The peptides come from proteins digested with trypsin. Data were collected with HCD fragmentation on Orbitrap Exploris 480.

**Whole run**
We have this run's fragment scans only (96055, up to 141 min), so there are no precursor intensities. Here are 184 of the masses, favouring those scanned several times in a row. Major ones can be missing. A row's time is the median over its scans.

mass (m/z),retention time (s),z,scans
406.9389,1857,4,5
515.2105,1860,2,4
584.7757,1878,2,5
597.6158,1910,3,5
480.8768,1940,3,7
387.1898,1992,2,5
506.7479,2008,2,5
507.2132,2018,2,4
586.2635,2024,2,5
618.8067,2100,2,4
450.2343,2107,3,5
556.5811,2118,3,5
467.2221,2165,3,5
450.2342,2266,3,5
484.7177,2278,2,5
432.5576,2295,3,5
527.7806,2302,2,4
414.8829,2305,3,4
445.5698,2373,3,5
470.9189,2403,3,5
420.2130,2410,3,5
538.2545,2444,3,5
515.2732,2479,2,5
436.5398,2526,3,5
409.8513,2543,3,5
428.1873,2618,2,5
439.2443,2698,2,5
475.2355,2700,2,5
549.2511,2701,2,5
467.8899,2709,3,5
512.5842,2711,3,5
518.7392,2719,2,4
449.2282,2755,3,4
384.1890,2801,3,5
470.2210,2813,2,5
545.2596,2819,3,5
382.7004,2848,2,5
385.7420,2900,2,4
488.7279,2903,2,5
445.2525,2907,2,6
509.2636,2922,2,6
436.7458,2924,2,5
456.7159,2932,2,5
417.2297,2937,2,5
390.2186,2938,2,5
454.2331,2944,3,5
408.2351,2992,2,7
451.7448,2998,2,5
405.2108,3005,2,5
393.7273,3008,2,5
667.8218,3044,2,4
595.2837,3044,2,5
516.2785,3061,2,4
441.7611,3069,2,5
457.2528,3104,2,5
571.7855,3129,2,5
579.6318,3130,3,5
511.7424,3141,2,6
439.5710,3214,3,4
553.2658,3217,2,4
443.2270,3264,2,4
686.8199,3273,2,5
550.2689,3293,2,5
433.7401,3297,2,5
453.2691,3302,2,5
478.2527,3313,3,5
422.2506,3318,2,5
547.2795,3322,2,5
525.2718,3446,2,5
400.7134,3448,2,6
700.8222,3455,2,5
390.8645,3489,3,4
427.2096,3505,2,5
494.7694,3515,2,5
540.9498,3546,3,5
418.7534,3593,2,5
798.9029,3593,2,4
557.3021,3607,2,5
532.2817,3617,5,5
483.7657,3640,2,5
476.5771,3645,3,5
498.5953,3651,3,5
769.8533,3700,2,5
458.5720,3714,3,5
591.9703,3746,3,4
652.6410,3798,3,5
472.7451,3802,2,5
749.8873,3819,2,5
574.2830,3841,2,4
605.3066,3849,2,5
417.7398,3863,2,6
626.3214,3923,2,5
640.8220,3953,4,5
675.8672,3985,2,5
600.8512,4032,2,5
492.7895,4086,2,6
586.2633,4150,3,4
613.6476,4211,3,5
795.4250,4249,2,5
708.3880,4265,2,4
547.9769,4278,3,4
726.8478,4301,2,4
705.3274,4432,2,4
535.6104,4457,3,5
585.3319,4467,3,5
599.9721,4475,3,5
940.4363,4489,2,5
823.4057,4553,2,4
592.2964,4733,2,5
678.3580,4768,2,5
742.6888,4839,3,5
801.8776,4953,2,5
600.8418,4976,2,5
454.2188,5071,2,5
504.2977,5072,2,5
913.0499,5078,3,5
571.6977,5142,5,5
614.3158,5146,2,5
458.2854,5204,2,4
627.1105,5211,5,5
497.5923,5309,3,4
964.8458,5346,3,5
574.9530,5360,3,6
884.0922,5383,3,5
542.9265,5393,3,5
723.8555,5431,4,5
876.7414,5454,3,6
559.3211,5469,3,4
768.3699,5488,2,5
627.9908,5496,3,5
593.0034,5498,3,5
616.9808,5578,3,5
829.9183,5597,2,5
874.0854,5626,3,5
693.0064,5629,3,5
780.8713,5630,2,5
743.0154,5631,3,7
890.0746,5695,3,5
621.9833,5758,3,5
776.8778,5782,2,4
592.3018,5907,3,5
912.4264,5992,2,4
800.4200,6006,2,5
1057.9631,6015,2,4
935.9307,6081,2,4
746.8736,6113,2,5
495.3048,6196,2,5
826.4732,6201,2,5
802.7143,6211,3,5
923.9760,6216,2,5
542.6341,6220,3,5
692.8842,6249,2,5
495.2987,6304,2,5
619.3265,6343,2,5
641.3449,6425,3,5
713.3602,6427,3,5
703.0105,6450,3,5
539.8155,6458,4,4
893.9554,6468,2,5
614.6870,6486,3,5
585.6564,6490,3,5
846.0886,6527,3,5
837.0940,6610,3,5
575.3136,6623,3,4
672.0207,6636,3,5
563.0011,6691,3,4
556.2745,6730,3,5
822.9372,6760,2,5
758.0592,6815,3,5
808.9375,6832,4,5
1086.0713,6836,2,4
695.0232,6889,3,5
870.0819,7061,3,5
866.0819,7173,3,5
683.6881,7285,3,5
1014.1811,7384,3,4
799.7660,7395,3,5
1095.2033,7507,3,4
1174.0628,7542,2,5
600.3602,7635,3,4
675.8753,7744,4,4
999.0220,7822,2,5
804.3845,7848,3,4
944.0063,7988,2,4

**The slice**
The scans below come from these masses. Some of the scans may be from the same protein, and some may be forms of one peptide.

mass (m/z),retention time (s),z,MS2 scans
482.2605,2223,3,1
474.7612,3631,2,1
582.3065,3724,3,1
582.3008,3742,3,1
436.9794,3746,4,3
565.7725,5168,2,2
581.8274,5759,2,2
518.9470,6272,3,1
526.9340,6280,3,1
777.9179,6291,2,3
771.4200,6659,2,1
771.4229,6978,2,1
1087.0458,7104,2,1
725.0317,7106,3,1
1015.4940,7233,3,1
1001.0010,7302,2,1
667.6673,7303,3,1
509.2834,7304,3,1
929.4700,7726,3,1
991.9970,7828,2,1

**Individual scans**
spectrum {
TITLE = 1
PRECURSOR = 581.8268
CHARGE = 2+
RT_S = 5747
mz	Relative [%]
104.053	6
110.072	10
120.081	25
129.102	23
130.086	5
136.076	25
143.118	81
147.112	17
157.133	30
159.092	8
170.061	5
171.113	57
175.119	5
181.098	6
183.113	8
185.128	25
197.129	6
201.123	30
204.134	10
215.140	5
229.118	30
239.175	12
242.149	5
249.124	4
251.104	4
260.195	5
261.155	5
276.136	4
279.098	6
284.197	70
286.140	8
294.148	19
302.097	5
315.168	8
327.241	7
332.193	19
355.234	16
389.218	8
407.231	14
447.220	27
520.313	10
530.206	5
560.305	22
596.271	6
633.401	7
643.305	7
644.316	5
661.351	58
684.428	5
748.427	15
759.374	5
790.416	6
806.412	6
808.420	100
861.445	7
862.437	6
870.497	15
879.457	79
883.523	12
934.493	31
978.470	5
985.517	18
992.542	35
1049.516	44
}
Top candidate: GILAFTIDQGK
How sure: 0.99
From: Chaperonin, heat shock protein (hslO, Q1MLV8, Rhizobium johnstonii)
Labelled peaks:
  120.081 imm. F
  129.102 y1-18
  130.086 y1-17
  143.118 a2
  147.112 y1
  157.133 int(LA-28)
  171.113 b2
  185.128 int(LA)
  197.129 int(TI-18)
  204.134 y2
  215.140 int(TI)
  249.124 int(FT)
  284.197 b3
  315.168 y3-17
  327.241 a4
  332.193 y3
  355.234 b4
  447.220 y4
  560.305 y5
  661.351 y6
  790.416 y7-18
  808.420 y7
  861.445 y8-18
  862.437 y8-17
  879.457 y8
  992.542 y9
Probably mixed in: IDGEDLLIM(+15.99)K (2+, m/z 581.80): b2 229.118, b3 286.140, y2 294.148, y3 407.231, y4 520.313, b5 530.206, y5 633.401, y6 748.427, y8 934.493, y9 1049.516

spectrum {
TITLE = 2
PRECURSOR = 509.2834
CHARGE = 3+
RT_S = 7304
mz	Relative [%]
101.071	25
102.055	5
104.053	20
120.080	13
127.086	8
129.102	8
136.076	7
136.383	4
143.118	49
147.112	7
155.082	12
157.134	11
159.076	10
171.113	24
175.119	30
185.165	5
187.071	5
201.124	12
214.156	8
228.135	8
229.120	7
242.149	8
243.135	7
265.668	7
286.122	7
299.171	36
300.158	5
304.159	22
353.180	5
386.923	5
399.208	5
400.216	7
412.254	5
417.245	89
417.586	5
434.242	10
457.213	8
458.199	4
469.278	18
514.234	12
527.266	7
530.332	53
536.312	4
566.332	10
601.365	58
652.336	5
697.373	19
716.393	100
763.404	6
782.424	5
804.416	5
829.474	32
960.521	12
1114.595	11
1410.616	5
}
Top candidate: AVQLGPMLDAILER
How sure: 0.99
From: Chaperonin, heat shock protein (hslO, Q1MLV8, Rhizobium johnstonii)
Labelled peaks:
  101.071 imm. Q
  102.055 imm. E
  104.053 imm. M
  127.086 int(GP-28)
  143.118 a2
  155.082 int(GP)
  159.076 int(DA-28)
  171.113 b2
  175.119 y1
  187.071 int(DA)
  201.124 int(LD-28)
  214.156 int(QL-28)
  228.135 int(VQ)
  229.120 int(LD)
  242.149 int(QL)
  243.135 int(LE)
  265.668 y4^2
  286.122 int(GPM)
  299.171 b3
  304.159 y2
  399.208 int(LGPM)
  400.216 y3-17
  412.254 b4
  417.245 y3
  457.213 int(PMLD)
  469.278 b5
  530.332 y4
  566.332 b6
  601.365 y5
  697.373 b7
  716.393 y6
  829.474 y7
  960.521 y8
  1114.595 y10

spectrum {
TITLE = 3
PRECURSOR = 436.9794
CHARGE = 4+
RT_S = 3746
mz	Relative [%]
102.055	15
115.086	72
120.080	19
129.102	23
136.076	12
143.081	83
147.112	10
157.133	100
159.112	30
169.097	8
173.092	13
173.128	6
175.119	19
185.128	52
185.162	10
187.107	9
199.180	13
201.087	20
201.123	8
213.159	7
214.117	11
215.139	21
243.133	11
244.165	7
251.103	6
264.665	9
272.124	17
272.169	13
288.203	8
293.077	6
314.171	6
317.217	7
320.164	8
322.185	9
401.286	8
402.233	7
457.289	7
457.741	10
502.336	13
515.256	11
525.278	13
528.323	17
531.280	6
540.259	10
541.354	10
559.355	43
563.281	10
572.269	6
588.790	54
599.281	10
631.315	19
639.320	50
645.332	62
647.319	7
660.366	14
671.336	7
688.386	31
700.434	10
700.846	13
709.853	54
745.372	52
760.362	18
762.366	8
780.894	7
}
Top candidate: LAAAELFDRDDAGKPR
How sure: 0.99
From: Chaperonin, heat shock protein (hslO, Q1MLV8, Rhizobium johnstonii)
Labelled peaks:
  102.055 imm. E
  115.086 int(AA-28)
  120.080 imm. F
  143.081 int(AA)
  157.133 a2
  173.092 int(AE-28)
  175.119 y1
  185.128 b2
  201.087 int(AE)
  214.117 int(AAA)
  215.139 int(EL-28)
  243.133 int(EL)
  264.665 y5^2
  272.124 int(AAE)
  272.169 y2
  314.171 int(AEL)
  457.289 y4
  457.741 y8^2
  515.256 y9^2
  528.323 y5
  588.790 y10^2
  645.332 y11^2
  700.846 y12-18^2
  709.853 y12^2
  745.372 y13^2
  780.894 y14^2

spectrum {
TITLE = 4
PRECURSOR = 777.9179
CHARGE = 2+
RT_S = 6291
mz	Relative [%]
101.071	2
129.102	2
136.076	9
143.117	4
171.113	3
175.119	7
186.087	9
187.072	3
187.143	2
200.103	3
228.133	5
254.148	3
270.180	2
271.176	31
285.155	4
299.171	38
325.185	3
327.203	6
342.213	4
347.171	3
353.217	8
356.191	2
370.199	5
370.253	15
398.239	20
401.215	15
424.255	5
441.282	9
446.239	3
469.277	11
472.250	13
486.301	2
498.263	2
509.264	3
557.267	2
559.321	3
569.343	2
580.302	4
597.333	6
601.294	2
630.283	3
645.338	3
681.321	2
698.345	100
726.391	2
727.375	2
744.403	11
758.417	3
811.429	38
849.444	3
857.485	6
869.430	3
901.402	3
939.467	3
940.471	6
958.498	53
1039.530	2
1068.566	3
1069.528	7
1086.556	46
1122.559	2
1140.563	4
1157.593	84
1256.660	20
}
Top candidate: AGGLVAQFLPEAPER
How sure: 0.99
From: Chaperonin, heat shock protein (hslO, Q1MLV8, Rhizobium johnstonii)
Labelled peaks:
  101.071 a2
  143.117 int(GL-28)
  171.113 int(GL)
  175.119 y1
  186.087 b3
  200.103 int(AQ)
  228.133 int(GGL)
  270.180 int(GLV)
  271.176 a4
  299.171 b4
  327.203 int(GGLV)
  347.171 int(AQF)
  398.239 b5
  401.215 y3
  441.282 a6
  446.239 int(VAQF)
  469.277 b6
  472.250 y4
  569.343 a7
  580.302 b7-17
  597.333 b7
  601.294 y5
  681.321 y6-17
  698.345 y6
  726.391 b8-18
  727.375 b8-17
  744.403 b8
  811.429 y7
  857.485 b9
  958.498 y8
  1069.528 y9-17
  1086.556 y9
  1140.563 y10-17
  1157.593 y10
  1256.660 y11

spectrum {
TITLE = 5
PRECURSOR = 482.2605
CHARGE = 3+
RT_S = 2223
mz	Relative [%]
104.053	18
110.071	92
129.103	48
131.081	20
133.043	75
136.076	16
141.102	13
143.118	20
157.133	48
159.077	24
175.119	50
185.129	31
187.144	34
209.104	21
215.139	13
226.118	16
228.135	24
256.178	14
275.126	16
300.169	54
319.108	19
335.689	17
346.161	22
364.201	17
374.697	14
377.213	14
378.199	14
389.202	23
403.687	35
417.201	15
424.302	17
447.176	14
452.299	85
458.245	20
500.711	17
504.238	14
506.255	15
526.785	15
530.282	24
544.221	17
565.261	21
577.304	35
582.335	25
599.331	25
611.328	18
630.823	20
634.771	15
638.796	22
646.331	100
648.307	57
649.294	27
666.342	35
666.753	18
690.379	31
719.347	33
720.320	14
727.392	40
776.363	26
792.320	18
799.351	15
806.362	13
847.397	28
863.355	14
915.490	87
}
Top candidate: LAAHHPQIAETTR
How sure: 0.99
From: Arabinose import ATP-binding protein AraG (araG, Q1MBG4, Rhizobium johnstonii)
Labelled peaks:
  110.071 imm. H
  157.133 a2
  175.119 y1
  185.129 b2
  346.161 int(AHH)
  377.213 y3
  378.199 b7^2
  417.201 int(AAHH)
  458.245 y8^2
  506.255 y4
  526.785 y9^2
  530.282 b5
  577.304 y5
  630.823 y11^2
  666.342 y12^2
  690.379 y6
  915.490 y8
Probably mixed in: RVPVM(+15.99)AGAGSNNTR (3+, m/z 482.58): b2 256.178, b4 452.299, b5 599.331, y6 648.307, b7 727.392, y8 776.363, y9 847.397

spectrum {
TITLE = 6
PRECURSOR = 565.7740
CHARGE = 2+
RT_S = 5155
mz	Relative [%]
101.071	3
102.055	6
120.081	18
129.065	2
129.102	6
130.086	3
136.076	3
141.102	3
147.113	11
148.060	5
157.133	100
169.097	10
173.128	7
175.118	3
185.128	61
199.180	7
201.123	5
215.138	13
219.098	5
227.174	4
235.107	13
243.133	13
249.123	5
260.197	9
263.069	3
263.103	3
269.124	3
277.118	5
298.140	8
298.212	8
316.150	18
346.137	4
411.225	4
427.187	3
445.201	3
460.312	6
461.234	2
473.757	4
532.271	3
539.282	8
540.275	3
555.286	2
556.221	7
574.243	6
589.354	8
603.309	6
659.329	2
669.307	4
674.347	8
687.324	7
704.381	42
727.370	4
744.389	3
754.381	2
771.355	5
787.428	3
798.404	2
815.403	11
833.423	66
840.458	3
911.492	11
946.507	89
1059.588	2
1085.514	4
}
Top candidate: FEPAELQPAE
How sure: 0.99
From: Chaperonin, heat shock protein (hslO, Q1MLV8, Rhizobium johnstonii)
Labelled peaks:
  101.071 imm. Q
  102.055 imm. E
  120.081 imm. F
  148.060 y1
  219.098 y2
  249.123 a2
  277.118 b2
  298.140 y3-18
  316.150 y3
  427.187 y4-17
  445.201 b4
  539.282 y5-18
  540.275 y5-17
  574.243 b5
  669.307 y6-17
  687.324 b6
  815.403 b7
Probably mixed in: ALLEDESILK (2+, m/z 565.82): y1 147.113, b2 185.128, y2 260.197, b3 298.212, y4 460.312, y5 589.354, y6 704.381, y7 833.423, y8 946.507, y9 1059.588

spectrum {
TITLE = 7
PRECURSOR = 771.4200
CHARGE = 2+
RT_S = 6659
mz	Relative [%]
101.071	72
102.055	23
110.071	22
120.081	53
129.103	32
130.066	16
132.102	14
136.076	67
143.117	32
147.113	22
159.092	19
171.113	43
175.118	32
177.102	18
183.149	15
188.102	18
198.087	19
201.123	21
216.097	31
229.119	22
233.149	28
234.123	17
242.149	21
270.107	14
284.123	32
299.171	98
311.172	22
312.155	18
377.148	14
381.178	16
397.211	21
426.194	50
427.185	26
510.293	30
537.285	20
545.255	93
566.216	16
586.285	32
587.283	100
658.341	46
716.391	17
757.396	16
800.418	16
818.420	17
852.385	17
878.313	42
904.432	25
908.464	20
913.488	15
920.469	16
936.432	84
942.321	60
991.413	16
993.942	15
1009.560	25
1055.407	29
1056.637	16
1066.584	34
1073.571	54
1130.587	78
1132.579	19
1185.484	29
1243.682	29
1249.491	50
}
Relative to scan 2, the neutral mass is about 16.00 Da heavier. The peaks in common include that scan's b2, b3, y1 and y6. Shifted by that mass: scan 2's y10 to 1130.587.
Top candidate: AVQLGPM(+15.99)LDAILER
How sure: 0.90
From: Chaperonin, heat shock protein (hslO, Q1MLV8, Rhizobium johnstonii)
Labelled peaks:
  101.071 imm. Q
  102.055 imm. E
  143.117 a2
  171.113 b2
  175.118 y1
  299.171 b3
  537.285 y9^2
  716.391 y6
  1073.571 y9
  1130.587 y10
  1243.682 y11
Probably mixed in: QSLDPADLLIGHIGGM(+15.99)DC(+57.02)C(+57.02)AR (3+, m/z 772.35): b2 216.097, y4 566.216, y8 942.321, y9 1055.407, b10 1066.584, y11 1249.491

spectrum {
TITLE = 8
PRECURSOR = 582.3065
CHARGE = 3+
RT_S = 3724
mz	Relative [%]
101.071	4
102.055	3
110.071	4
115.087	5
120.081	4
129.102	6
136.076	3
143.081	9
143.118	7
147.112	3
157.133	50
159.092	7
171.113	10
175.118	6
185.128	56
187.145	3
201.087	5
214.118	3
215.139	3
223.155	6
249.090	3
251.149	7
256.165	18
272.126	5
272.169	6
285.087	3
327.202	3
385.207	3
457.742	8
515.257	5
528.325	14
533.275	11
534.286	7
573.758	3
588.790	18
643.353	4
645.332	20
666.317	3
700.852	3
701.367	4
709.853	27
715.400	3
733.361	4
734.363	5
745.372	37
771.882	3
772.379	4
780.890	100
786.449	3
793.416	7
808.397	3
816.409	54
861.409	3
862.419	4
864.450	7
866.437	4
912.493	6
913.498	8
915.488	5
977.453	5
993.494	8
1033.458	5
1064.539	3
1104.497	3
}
Same neutral mass as scan 3, at another charge and at about the same time. Shared peaks include scan 3's y5, y8^2, y9^2, y10^2, y11^2, y12^2, y13^2 and y14^2.
Top candidate: LAAAELFDRDDAGKPR
How sure: 0.99
From: Chaperonin, heat shock protein (hslO, Q1MLV8, Rhizobium johnstonii)
Labelled peaks:
  102.055 imm. E
  115.087 int(AA-28)
  120.081 imm. F
  143.081 int(AA)
  157.133 a2
  175.118 y1
  185.128 b2
  201.087 int(AE)
  214.118 int(AAA)
  256.165 b3
  272.126 int(AAE)
  272.169 y2
  327.202 b4
  385.207 int(AAEL)
  457.742 y8^2
  515.257 y9^2
  528.325 y5
  588.790 y10^2
  643.353 y6
  645.332 y11^2
  700.852 y12-18^2
  709.853 y12^2
  745.372 y13^2
  771.882 y14-18^2
  772.379 y14-17^2
  780.890 y14^2
  816.409 y15^2
Probably mixed in: VAEAFIQTER (2+, m/z 582.31): b2 171.113, y6 793.416, y7 864.450, y8 993.494, y9 1064.539

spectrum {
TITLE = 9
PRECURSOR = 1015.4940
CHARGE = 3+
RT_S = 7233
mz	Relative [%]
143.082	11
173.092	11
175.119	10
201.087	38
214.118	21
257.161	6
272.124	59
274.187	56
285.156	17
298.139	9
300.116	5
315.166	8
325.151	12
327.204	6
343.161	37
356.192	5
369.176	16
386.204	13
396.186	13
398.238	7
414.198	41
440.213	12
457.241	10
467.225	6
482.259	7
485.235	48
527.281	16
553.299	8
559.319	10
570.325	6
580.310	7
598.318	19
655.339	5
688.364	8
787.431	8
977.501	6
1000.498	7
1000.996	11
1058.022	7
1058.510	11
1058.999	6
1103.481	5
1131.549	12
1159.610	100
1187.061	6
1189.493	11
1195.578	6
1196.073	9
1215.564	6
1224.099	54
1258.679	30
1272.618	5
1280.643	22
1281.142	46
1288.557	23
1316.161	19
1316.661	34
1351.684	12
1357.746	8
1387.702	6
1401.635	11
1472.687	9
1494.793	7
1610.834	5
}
Top candidate: AEAAAALGQFDFAGDDHVVPFQVEGLDVR
How sure: 0.99
From: Chaperonin, heat shock protein (hslO, Q1MLV8, Rhizobium johnstonii)
Labelled peaks:
  143.082 int(AA)
  173.092 a2
  175.119 y1
  201.087 b2
  214.118 int(AAA)
  257.161 y2-17
  272.124 b3
  274.187 y2
  285.156 int(AAAA)
  315.166 a4
  325.151 b4-18
  327.204 int(AAAL)
  343.161 b4
  386.204 a5
  396.186 b5-18
  414.198 b5
  457.241 a6
  467.225 b6-18
  485.235 b6
  559.319 y5
  570.325 a7
  580.310 y10^2
  598.318 b7
  655.339 b8
  688.364 y6
  787.431 y7
  1000.498 y18^2
  1000.996 y18^2 iso1
  1058.022 y19^2
  1131.549 y20^2
  1159.610 y10
  1187.061 y21-17^2
  1195.578 y21^2
  1196.073 y21^2 iso1
  1215.564 y22-17^2
  1258.679 y11
  1357.746 y12
  1494.793 y13

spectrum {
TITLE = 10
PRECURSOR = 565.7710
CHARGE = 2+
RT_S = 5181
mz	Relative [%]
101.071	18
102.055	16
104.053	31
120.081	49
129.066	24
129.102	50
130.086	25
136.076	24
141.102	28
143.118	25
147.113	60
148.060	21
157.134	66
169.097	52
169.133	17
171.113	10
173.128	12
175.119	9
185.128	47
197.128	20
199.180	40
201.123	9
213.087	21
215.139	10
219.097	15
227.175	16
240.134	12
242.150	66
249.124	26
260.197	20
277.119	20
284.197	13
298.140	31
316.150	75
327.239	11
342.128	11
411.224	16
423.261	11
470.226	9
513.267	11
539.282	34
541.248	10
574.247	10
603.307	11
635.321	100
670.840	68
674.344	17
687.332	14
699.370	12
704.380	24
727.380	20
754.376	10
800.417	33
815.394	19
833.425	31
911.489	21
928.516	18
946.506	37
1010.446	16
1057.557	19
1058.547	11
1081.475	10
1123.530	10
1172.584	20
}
Same precursor as scan 6 and at about the same time. Recurring here: scan 6's b2, b5, b6, b7, y1, y2 and y3.
Top candidate: FEPAELQPAE
How sure: 0.99
From: Chaperonin, heat shock protein (hslO, Q1MLV8, Rhizobium johnstonii)
Labelled peaks:
  101.071 imm. Q
  102.055 imm. E
  120.081 imm. F
  148.060 y1
  219.097 y2
  249.124 a2
  277.119 b2
  298.140 y3-18
  316.150 y3
  539.282 y5-18
  574.247 b5
  687.332 b6
  815.394 b7
Probably mixed in: AGLIAPDEKTFEYIK (3+, m/z 565.64): b2 129.066, y1 147.113, b3 242.150, y2 260.197, y3 423.261, y5 699.370, y6 800.417, y7 928.516, y8 1057.557, y9 1172.584

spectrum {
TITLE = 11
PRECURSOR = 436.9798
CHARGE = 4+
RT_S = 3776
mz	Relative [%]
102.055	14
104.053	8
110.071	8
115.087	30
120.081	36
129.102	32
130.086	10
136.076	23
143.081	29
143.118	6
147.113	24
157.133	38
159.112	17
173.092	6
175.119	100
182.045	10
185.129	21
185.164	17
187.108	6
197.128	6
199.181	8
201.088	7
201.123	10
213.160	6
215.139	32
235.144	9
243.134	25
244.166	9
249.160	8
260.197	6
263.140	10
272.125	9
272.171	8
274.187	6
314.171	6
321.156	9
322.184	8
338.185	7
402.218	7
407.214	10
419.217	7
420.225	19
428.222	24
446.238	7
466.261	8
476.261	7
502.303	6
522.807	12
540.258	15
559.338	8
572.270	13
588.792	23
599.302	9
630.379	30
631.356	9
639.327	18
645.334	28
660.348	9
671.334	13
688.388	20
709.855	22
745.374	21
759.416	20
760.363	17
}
Same precursor as scan 3. Recurring here: scan 3's b2, y1, y2, y10^2, y11^2, y12^2 and y13^2.
Top candidate: LAAAELFDRDDAGKPR
How sure: 0.99
From: Chaperonin, heat shock protein (hslO, Q1MLV8, Rhizobium johnstonii)
Labelled peaks:
  102.055 imm. E
  120.081 imm. F
  157.133 a2
  175.119 y1
  185.129 b2
  272.125 int(AAE)
  272.171 y2
  314.171 int(AEL)
  322.184 y6^2
  588.792 y10^2
  645.334 y11^2
  709.855 y12^2
  745.374 y13^2

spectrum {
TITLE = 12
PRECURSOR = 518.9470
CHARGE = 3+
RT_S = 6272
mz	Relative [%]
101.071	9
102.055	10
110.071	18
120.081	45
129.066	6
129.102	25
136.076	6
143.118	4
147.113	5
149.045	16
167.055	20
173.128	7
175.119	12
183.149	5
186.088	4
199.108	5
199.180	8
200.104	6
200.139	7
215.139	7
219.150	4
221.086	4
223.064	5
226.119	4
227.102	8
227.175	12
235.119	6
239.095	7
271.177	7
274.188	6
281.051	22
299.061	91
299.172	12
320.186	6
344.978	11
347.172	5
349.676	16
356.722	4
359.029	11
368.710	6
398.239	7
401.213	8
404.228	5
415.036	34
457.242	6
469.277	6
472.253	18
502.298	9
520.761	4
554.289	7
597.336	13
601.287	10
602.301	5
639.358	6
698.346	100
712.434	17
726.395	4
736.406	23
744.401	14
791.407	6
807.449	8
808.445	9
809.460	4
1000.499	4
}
The same neutral mass as scan 4, in a different charge state and at about the same time. Recurring here: scan 4's b6, b7, b8, y1, y3, y4, y5 and y6.
Top candidate: AGGLVAQFLPEAPER
How sure: 0.99
From: Chaperonin, heat shock protein (hslO, Q1MLV8, Rhizobium johnstonii)
Labelled peaks:
  101.071 a2
  102.055 imm. E
  120.081 imm. F
  129.066 b2
  175.119 y1
  186.088 b3
  271.177 a4
  299.172 b4
  347.172 int(AQF)
  349.676 y6^2
  398.239 b5
  401.213 y3
  469.277 b6
  472.253 y4
  597.336 b7
  601.287 y5
  698.346 y6
  726.395 b8-18
  744.401 b8
Probably mixed in: AKQEPLTVFHSALENIAPHVEVR (5+, m/z 517.88): b2 200.139, y2 274.188, b4 457.242, y4 502.298, b5 554.289, y5 639.358, y6 736.406, y7 807.449

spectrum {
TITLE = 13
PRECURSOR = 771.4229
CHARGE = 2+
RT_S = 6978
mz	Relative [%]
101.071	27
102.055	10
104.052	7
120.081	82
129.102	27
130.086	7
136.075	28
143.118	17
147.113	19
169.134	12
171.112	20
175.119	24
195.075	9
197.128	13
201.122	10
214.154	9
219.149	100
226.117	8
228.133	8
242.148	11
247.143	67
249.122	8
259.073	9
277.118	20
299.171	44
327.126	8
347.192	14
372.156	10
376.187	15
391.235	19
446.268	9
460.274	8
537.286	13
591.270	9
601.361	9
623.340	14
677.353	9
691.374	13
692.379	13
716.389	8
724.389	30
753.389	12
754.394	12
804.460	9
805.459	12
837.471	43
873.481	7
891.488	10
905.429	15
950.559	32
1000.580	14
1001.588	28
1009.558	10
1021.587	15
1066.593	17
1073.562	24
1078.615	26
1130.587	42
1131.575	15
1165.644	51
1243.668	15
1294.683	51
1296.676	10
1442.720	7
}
Same precursor as scan 7, but 5 min later. Shared peaks include scan 7's b2, b3, y1, y6, y9, y9^2, y10 and y11.
Top candidate: AVQLGPM(+15.99)LDAILER
How sure: 0.95
From: Chaperonin, heat shock protein (hslO, Q1MLV8, Rhizobium johnstonii)
Labelled peaks:
  101.071 imm. Q
  102.055 imm. E
  104.052 imm. M
  143.118 a2
  171.112 b2
  175.119 y1
  299.171 b3
  537.286 y9^2
  601.361 y5
  716.389 y6
  1009.558 y9-64
  1066.593 y10-64
  1073.562 y9
  1130.587 y10
  1243.668 y11
Probably mixed in: VFESGAILTYLAEK (2+, m/z 770.92): y1 147.113, b2 247.143, y3 347.192, b3 376.187, y4 460.274, y5 623.340, y6 724.389, y7 837.471, y8 950.559, y9 1021.587, y10 1078.615, y11 1165.644, y12 1294.683

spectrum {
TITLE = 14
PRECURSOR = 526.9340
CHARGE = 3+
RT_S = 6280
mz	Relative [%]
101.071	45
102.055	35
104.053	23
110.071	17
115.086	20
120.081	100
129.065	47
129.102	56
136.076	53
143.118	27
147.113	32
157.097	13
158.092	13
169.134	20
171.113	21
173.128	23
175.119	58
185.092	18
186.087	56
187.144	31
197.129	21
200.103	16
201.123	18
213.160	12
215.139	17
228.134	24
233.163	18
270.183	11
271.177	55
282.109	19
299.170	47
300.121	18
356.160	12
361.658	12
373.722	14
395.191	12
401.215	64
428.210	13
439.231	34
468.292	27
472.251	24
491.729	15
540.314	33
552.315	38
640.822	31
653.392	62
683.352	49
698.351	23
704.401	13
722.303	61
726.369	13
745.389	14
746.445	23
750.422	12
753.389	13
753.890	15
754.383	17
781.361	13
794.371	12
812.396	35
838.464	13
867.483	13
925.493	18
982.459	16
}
Against scan 4, the neutral mass is about 23.96 Da heavier. The peaks in common include scan 4's b3, b4, y1, y3 and y4. Moved by the same mass: scan 4's y6 to 722.303, y8 to 982.459.
Top candidate: AGGLVAQFLPEAPER with an aluminium ion in place of three protons (+23.958 Da) (unlocalised)
How sure: 0.90
From: Chaperonin, heat shock protein (hslO, Q1MLV8, Rhizobium johnstonii)
Labelled peaks:
  101.071 a2
  102.055 imm. E
  120.081 imm. F
  129.065 b2
  158.092 a3
  175.119 y1
  186.087 b3
  228.134 int(GGL)
  270.183 int(GLV)
  271.177 a4
  299.170 b4
  361.658 y6^2
  401.215 y3
  472.251 y4
  491.729 y8^2
  640.822 y11^2
  722.303 y6
  754.383 y14^2
  982.459 y8

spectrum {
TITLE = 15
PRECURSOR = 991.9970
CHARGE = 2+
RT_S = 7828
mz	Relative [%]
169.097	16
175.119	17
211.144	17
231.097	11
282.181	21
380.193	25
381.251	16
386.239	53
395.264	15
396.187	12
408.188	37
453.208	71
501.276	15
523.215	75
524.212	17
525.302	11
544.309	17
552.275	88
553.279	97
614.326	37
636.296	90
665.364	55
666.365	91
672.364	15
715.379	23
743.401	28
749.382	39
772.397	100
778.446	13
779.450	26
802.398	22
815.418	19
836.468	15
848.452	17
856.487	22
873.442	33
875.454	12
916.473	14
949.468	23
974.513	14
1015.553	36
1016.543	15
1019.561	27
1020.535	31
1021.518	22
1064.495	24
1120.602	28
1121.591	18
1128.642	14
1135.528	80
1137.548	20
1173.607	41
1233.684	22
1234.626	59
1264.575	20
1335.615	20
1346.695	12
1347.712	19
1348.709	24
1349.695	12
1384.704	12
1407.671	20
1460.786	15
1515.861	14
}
Top candidate: GD(-18.01)GPVDLLVADFSTPENVR
How sure: 0.45
Alternatives: GDGPVD(-18.01)LLVADFSTPENVR (0.40)
The doubt is over which residue is modified.
From: Chaperonin, heat shock protein (hslO, Q1MLV8, Rhizobium johnstonii)
Labelled peaks for the leading candidate:
  175.119 y1
  380.193 a5
  408.188 b5
  523.215 b6
  614.326 y5
  636.296 b7
  715.379 y6
  749.382 b8
  802.398 y7
  848.452 b9
  949.468 y8
  1064.495 y9
  1135.528 y10
  1234.626 y11
  1347.712 y12
  1348.709 y12 iso1
  1460.786 y13

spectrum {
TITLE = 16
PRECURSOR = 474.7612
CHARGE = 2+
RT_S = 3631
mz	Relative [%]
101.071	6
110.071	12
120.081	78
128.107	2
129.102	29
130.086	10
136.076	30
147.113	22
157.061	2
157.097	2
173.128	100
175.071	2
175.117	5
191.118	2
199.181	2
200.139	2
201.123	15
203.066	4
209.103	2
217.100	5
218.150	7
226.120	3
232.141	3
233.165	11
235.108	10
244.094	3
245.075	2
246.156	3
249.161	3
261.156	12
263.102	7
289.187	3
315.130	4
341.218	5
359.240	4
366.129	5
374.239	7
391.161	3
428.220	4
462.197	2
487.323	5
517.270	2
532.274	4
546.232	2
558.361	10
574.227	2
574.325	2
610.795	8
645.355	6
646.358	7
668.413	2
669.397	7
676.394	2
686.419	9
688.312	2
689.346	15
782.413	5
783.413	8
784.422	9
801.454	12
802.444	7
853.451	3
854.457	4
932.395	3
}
Top candidate: FDQALLNK
How sure: 0.99
From: Chaperonin, heat shock protein (hslO, Q1MLV8, Rhizobium johnstonii)
Labelled peaks:
  101.071 imm. Q
  120.081 imm. F
  129.102 y1-18
  130.086 y1-17
  147.113 y1
  235.108 a2
  261.156 y2
  263.102 b2
  315.130 int(DQA)
  341.218 int(LLN)
  374.239 y3
  391.161 b3
  462.197 b4
  487.323 y4
  558.361 y5
  669.397 y6-17
  686.419 y6
  784.422 y7-17
Probably mixed in: SLSDYAHLNEAAK (3+, m/z 473.57): b2 201.123, y2 218.150, y3 289.187, y5 532.274, y6 645.355, y7 782.413, y8 853.451

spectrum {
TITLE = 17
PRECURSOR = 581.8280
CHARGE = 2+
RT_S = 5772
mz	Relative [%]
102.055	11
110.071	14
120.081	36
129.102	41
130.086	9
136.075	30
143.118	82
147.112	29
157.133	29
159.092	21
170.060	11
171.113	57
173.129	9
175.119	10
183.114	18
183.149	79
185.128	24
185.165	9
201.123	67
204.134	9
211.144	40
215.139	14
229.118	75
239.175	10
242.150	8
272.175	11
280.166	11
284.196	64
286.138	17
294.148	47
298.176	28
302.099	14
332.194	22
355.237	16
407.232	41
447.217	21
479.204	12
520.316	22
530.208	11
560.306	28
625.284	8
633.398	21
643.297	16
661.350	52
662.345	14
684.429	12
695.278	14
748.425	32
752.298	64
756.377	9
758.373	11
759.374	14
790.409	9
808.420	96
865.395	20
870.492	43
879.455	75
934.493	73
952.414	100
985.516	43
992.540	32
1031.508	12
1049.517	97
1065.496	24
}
Same precursor as scan 1 and at about the same time. Shared peaks include that scan's y2, y3, y4, y5, y6, y7, y8 and y9.
Top candidate: GILAFTIDQGK
How sure: 0.99
From: Chaperonin, heat shock protein (hslO, Q1MLV8, Rhizobium johnstonii)
Labelled peaks:
  120.081 imm. F
  129.102 y1-18
  130.086 y1-17
  143.118 a2
  147.112 y1
  171.113 b2
  204.134 y2
  284.196 b3
  332.194 y3
  355.237 b4
  447.217 y4
  560.306 y5
  661.350 y6
  790.409 y7-18
  808.420 y7
  879.455 y8
  992.540 y9
Probably mixed in: IDGEDLLIM(+15.99)K (2+, m/z 581.80): b2 229.118, b3 286.138, y2 294.148, y3 407.232, y4 520.316, b5 530.208, y5 633.398, b6 643.297, y6 748.425, b7 756.377, y8 934.493, y9 1049.517

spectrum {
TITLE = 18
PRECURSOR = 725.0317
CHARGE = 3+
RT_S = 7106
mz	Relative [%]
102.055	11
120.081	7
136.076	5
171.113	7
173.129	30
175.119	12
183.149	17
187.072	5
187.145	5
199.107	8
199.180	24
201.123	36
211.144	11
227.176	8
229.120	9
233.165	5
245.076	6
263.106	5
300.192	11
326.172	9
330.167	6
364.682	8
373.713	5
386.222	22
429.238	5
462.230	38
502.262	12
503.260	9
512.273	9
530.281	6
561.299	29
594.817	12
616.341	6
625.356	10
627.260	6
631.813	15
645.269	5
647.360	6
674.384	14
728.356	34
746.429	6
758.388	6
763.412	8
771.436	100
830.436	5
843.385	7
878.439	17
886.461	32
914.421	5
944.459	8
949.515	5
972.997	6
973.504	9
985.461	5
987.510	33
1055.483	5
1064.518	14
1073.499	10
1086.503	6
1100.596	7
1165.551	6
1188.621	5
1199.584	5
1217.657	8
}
Top candidate: SLVETIDADELTDPLVGTER
How sure: 0.99
From: Chaperonin, heat shock protein (hslO, Q1MLV8, Rhizobium johnstonii)
Labelled peaks:
  102.055 imm. E
  173.129 a2
  175.119 y1
  183.149 int(PL-28)
  187.072 int(DA)
  201.123 b2
  211.144 int(PL)
  229.120 int(VE)
  245.076 int(DE)
  300.192 b3
  326.172 int(DPL)
  330.167 int(VET)
  386.222 y7^2
  429.238 b4
  462.230 y4
  512.273 b5-18
  530.281 b5
  561.299 y5
  625.356 b6-18
  674.384 y6
  758.388 b7
  771.436 y7
  886.461 y8
  944.459 b9
  987.510 y9
  1055.483 b10-18
  1073.499 b10
  1100.596 y10
Probably mixed in: ILPIDIAHVITAADPEPETR (3+, m/z 724.40): b2 227.176, y4 502.262, y6 728.356, y7 843.385, y8 914.421, y9 985.461, y10 1086.503, y11 1199.584

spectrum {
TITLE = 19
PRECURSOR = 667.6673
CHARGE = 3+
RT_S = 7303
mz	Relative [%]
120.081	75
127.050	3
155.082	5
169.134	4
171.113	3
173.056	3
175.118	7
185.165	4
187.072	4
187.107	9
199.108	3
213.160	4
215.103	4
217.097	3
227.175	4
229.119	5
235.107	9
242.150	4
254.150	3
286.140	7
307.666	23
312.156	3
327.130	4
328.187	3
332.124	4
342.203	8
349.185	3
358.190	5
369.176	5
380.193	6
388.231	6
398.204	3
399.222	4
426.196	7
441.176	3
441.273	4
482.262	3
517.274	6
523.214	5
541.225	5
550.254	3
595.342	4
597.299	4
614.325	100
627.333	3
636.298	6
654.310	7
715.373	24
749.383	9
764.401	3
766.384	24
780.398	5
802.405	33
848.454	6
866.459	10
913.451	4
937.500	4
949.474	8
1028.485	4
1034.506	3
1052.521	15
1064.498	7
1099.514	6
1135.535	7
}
Top candidate: GDGPVDLLVADFSTPENVR
How sure: 0.99
From: Chaperonin, heat shock protein (hslO, Q1MLV8, Rhizobium johnstonii)
Labelled peaks:
  120.081 imm. F
  155.082 int(GP)
  171.113 int(VA)
  173.056 b2
  175.118 y1
  185.165 int(LV-28)
  187.072 int(AD)
  187.107 int(VD-28)
  199.108 int(TP)
  213.160 int(LV)
  215.103 int(VD)
  217.097 int(FS-18)
  227.175 int(LL)
  229.119 int(DL)
  235.107 int(FS)
  254.150 int(GPV)
  286.140 int(VAD)
  307.666 y5^2
  312.156 int(PVD)
  327.130 b4
  328.187 int(VDL)
  342.203 int(DLL)
  349.185 y6-18^2
  358.190 y6^2
  369.176 int(DGPV)
  388.231 y3
  398.204 a5
  399.222 int(LVAD)
  426.196 b5
  441.273 int(VDLL)
  517.274 y4
  523.214 b6-18
  541.225 b6
  597.299 y5-17
  614.325 y5
  636.298 b7-18
  654.310 b7
  715.373 y6
  749.383 b8-18
  802.405 y7
  848.454 b9-18
  866.459 b9
  937.500 b10
  949.474 y8
  1034.506 b11-18
  1052.521 b11
  1064.498 y9
  1135.535 y10

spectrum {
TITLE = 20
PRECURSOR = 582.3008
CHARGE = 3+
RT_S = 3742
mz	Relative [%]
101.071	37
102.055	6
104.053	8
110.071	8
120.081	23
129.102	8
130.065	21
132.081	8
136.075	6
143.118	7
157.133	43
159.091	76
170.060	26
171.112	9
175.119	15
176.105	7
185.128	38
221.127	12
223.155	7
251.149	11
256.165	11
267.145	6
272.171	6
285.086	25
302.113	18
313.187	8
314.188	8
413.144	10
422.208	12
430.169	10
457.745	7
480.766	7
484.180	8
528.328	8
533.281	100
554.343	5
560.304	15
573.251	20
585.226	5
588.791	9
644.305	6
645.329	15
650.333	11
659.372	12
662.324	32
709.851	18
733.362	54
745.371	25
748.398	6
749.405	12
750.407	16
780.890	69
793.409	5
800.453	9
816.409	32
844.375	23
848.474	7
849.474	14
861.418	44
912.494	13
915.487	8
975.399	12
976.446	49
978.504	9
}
The same neutral mass as scan 3, at another charge and at about the same time. Shared peaks include scan 3's y2, y5, y8^2, y10^2, y11^2, y12^2, y13^2 and y14^2.
Top candidate: LAAAELFDRDDAGKPR
How sure: 0.99
From: Chaperonin, heat shock protein (hslO, Q1MLV8, Rhizobium johnstonii)
Labelled peaks:
  102.055 imm. E
  120.081 imm. F
  157.133 a2
  175.119 y1
  185.128 b2
  256.165 b3
  272.171 y2
  457.745 y8^2
  528.328 y5
  588.791 y10^2
  645.329 y11^2
  709.851 y12^2
  745.371 y13^2
  780.890 y14^2
  816.409 y15^2
Probably mixed in: WDQAEPNFR (2+, m/z 581.76): b2 302.113, b3 430.169, y4 533.281, y5 662.324, y6 733.362, y7 861.418, y8 976.446

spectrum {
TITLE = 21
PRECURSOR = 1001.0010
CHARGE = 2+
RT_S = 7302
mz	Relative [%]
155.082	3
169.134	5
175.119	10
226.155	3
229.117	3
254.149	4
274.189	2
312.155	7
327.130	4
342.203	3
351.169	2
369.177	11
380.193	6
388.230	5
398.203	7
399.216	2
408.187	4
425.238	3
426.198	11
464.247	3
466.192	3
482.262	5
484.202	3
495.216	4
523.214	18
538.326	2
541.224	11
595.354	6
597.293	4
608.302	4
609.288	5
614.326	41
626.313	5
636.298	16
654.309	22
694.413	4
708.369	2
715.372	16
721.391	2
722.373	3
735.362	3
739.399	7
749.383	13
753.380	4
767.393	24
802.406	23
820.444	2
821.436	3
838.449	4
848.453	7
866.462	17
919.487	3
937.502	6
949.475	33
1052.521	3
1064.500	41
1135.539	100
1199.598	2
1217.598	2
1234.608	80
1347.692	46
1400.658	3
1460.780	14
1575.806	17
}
The same neutral mass as scan 19, in a different charge state and at about the same time. Shared peaks include scan 19's y1, y3, y5, y6, y7, y8, y9 and y10.
Top candidate: GDGPVDLLVADFSTPENVR
How sure: 0.99
From: Chaperonin, heat shock protein (hslO, Q1MLV8, Rhizobium johnstonii)
Labelled peaks:
  155.082 int(GP)
  175.119 y1
  229.117 int(DL)
  254.149 int(GPV)
  274.189 y2
  312.155 int(PVD)
  327.130 b4
  342.203 int(DLL)
  369.177 int(DGPV)
  388.230 y3
  398.203 a5
  408.187 b5-18
  425.238 int(PVDL)
  426.198 b5
  523.214 b6-18
  538.326 int(PVDLL)
  541.224 b6
  609.288 y11-17^2
  614.326 y5
  626.313 a7
  636.298 b7-18
  654.309 b7
  715.372 y6
  722.373 y13-17^2
  739.399 a8
  749.383 b8-18
  767.393 b8
  802.406 y7
  848.453 b9-18
  866.462 b9
  919.487 b10-18
  937.502 b10
  949.475 y8
  1052.521 b11
  1064.500 y9
  1135.539 y10
  1199.598 b12
  1234.608 y11
  1347.692 y12
  1460.780 y13
  1575.806 y14

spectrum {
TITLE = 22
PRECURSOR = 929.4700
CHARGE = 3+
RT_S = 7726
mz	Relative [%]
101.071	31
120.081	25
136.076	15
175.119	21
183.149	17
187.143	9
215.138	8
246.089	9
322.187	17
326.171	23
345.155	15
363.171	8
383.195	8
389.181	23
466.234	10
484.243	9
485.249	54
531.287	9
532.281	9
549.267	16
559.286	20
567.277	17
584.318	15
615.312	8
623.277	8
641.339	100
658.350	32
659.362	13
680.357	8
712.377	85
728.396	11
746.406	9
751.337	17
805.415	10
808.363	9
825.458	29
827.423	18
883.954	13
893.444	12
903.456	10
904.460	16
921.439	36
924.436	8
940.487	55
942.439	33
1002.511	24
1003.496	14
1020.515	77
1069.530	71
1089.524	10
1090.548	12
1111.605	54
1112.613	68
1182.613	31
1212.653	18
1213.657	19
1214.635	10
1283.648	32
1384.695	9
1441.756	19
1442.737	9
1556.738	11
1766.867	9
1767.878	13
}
Top candidate: FSQPYQGIVPLDGTTLEDIAGVYFR
How sure: 0.99
From: Chaperonin, heat shock protein (hslO, Q1MLV8, Rhizobium johnstonii)
Labelled peaks:
  101.071 imm. Q
  120.081 imm. F
  136.076 imm. Y
  175.119 y1
  187.143 int(TL-28)
  215.138 int(TL)
  322.187 y2
  326.171 int(PLD)
  345.155 b3-18
  363.171 b3
  389.181 int(QPY)
  484.243 int(PLDGT)
  485.249 y3
  559.286 int(PYQGI)
  584.318 y4
  623.277 b5
  641.339 y5
  658.350 int(PYQGIV)
  712.377 y6
  751.337 b6
  808.363 b7
  825.458 y7
  883.954 y16^2
  893.444 a8
  921.439 b8
  940.487 y8
  1002.511 b9-18
  1003.496 b9-17
  1020.515 b9
  1069.530 y9
  1182.613 y10
  1212.653 b11-18
  1213.657 b11-18 iso1
  1283.648 y11
  1384.695 y12
  1556.738 y14
  1766.867 y16
  1767.878 y16 iso1

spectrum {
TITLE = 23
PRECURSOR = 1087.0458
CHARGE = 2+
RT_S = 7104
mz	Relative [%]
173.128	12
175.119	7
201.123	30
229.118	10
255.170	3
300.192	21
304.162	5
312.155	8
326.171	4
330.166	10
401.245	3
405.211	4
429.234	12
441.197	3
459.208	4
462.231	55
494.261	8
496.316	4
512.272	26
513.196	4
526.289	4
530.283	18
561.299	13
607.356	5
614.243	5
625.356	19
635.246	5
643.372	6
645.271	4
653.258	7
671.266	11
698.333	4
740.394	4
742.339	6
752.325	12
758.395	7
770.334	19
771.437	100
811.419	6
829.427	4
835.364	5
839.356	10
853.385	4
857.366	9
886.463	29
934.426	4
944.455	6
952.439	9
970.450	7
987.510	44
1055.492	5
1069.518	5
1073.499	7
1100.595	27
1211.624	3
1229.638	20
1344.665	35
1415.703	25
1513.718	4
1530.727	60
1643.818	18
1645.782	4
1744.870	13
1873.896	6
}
Same neutral mass as scan 18, at another charge and at about the same time. Recurring here: scan 18's b10, y1, y4, y5, y7, y8, y9 and y10.
Top candidate: SLVETIDADELTDPLVGTER
How sure: 0.99
From: Chaperonin, heat shock protein (hslO, Q1MLV8, Rhizobium johnstonii)
Labelled peaks:
  173.128 a2
  175.119 y1
  201.123 b2
  229.118 int(VE)
  300.192 b3
  304.162 y2
  312.155 int(VET-18)
  326.171 int(DPL)
  330.166 int(VET)
  405.211 y3
  429.234 b4
  459.208 int(ETID)
  462.231 y4
  512.272 b5-18
  530.283 b5
  561.299 y5
  625.356 b6-18
  643.372 b6
  758.395 b7
  771.437 y7
  811.419 b8-18
  829.427 b8
  886.463 y8
  944.455 b9
  987.510 y9
  1055.492 b10-18
  1073.499 b10
  1100.595 y10
  1211.624 y11-18
  1229.638 y11
  1344.665 y12
  1415.703 y13
  1530.727 y14
  1643.818 y15
  1744.870 y16
  1873.896 y17

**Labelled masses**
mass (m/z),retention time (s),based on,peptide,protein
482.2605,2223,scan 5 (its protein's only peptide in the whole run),LAAHHPQIAETTR,araG (rests on one peptide)
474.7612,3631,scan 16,FDQALLNK,hslO
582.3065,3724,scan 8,LAAAELFDRDDAGKPR,hslO
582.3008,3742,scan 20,LAAAELFDRDDAGKPR,hslO
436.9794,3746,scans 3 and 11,LAAAELFDRDDAGKPR,hslO
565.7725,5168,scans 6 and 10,FEPAELQPAE,hslO
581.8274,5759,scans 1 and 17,GILAFTIDQGK,hslO
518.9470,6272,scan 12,AGGLVAQFLPEAPER,hslO
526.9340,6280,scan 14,AGGLVAQFLPEAPER with an aluminium ion in place of three protons (+23.958 Da); the site is not settled,hslO
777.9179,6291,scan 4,AGGLVAQFLPEAPER,hslO
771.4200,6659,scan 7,AVQLGPM(+15.99)LDAILER,hslO
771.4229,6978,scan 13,AVQLGPM(+15.99)LDAILER,hslO
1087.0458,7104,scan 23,SLVETIDADELTDPLVGTER,hslO
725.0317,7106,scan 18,SLVETIDADELTDPLVGTER,hslO
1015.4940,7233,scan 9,AEAAAALGQFDFAGDDHVVPFQVEGLDVR,hslO
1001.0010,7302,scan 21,GDGPVDLLVADFSTPENVR,hslO
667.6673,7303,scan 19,GDGPVDLLVADFSTPENVR,hslO
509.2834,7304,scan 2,AVQLGPMLDAILER,hslO
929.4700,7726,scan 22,FSQPYQGIVPLDGTTLEDIAGVYFR,hslO
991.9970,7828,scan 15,GD(-18.01)GPVDLLVADFSTPENVR (site uncertain),hslO

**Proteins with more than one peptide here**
- Scans 1, 2, 3, 4, 6, 7, 8, 9, 10, 11, 12, 13, 14, 15, 16, 17, 18, 19, 20, 21, 22 and 23: 10 peptides of Chaperonin, heat shock protein (hslO, Q1MLV8, Rhizobium johnstonii). These scans cover residues 2-30, 33-46, 83-101, 106-113, 129-164, 175-190, 195-209, 238-257 and 321-330 of its 330 residues.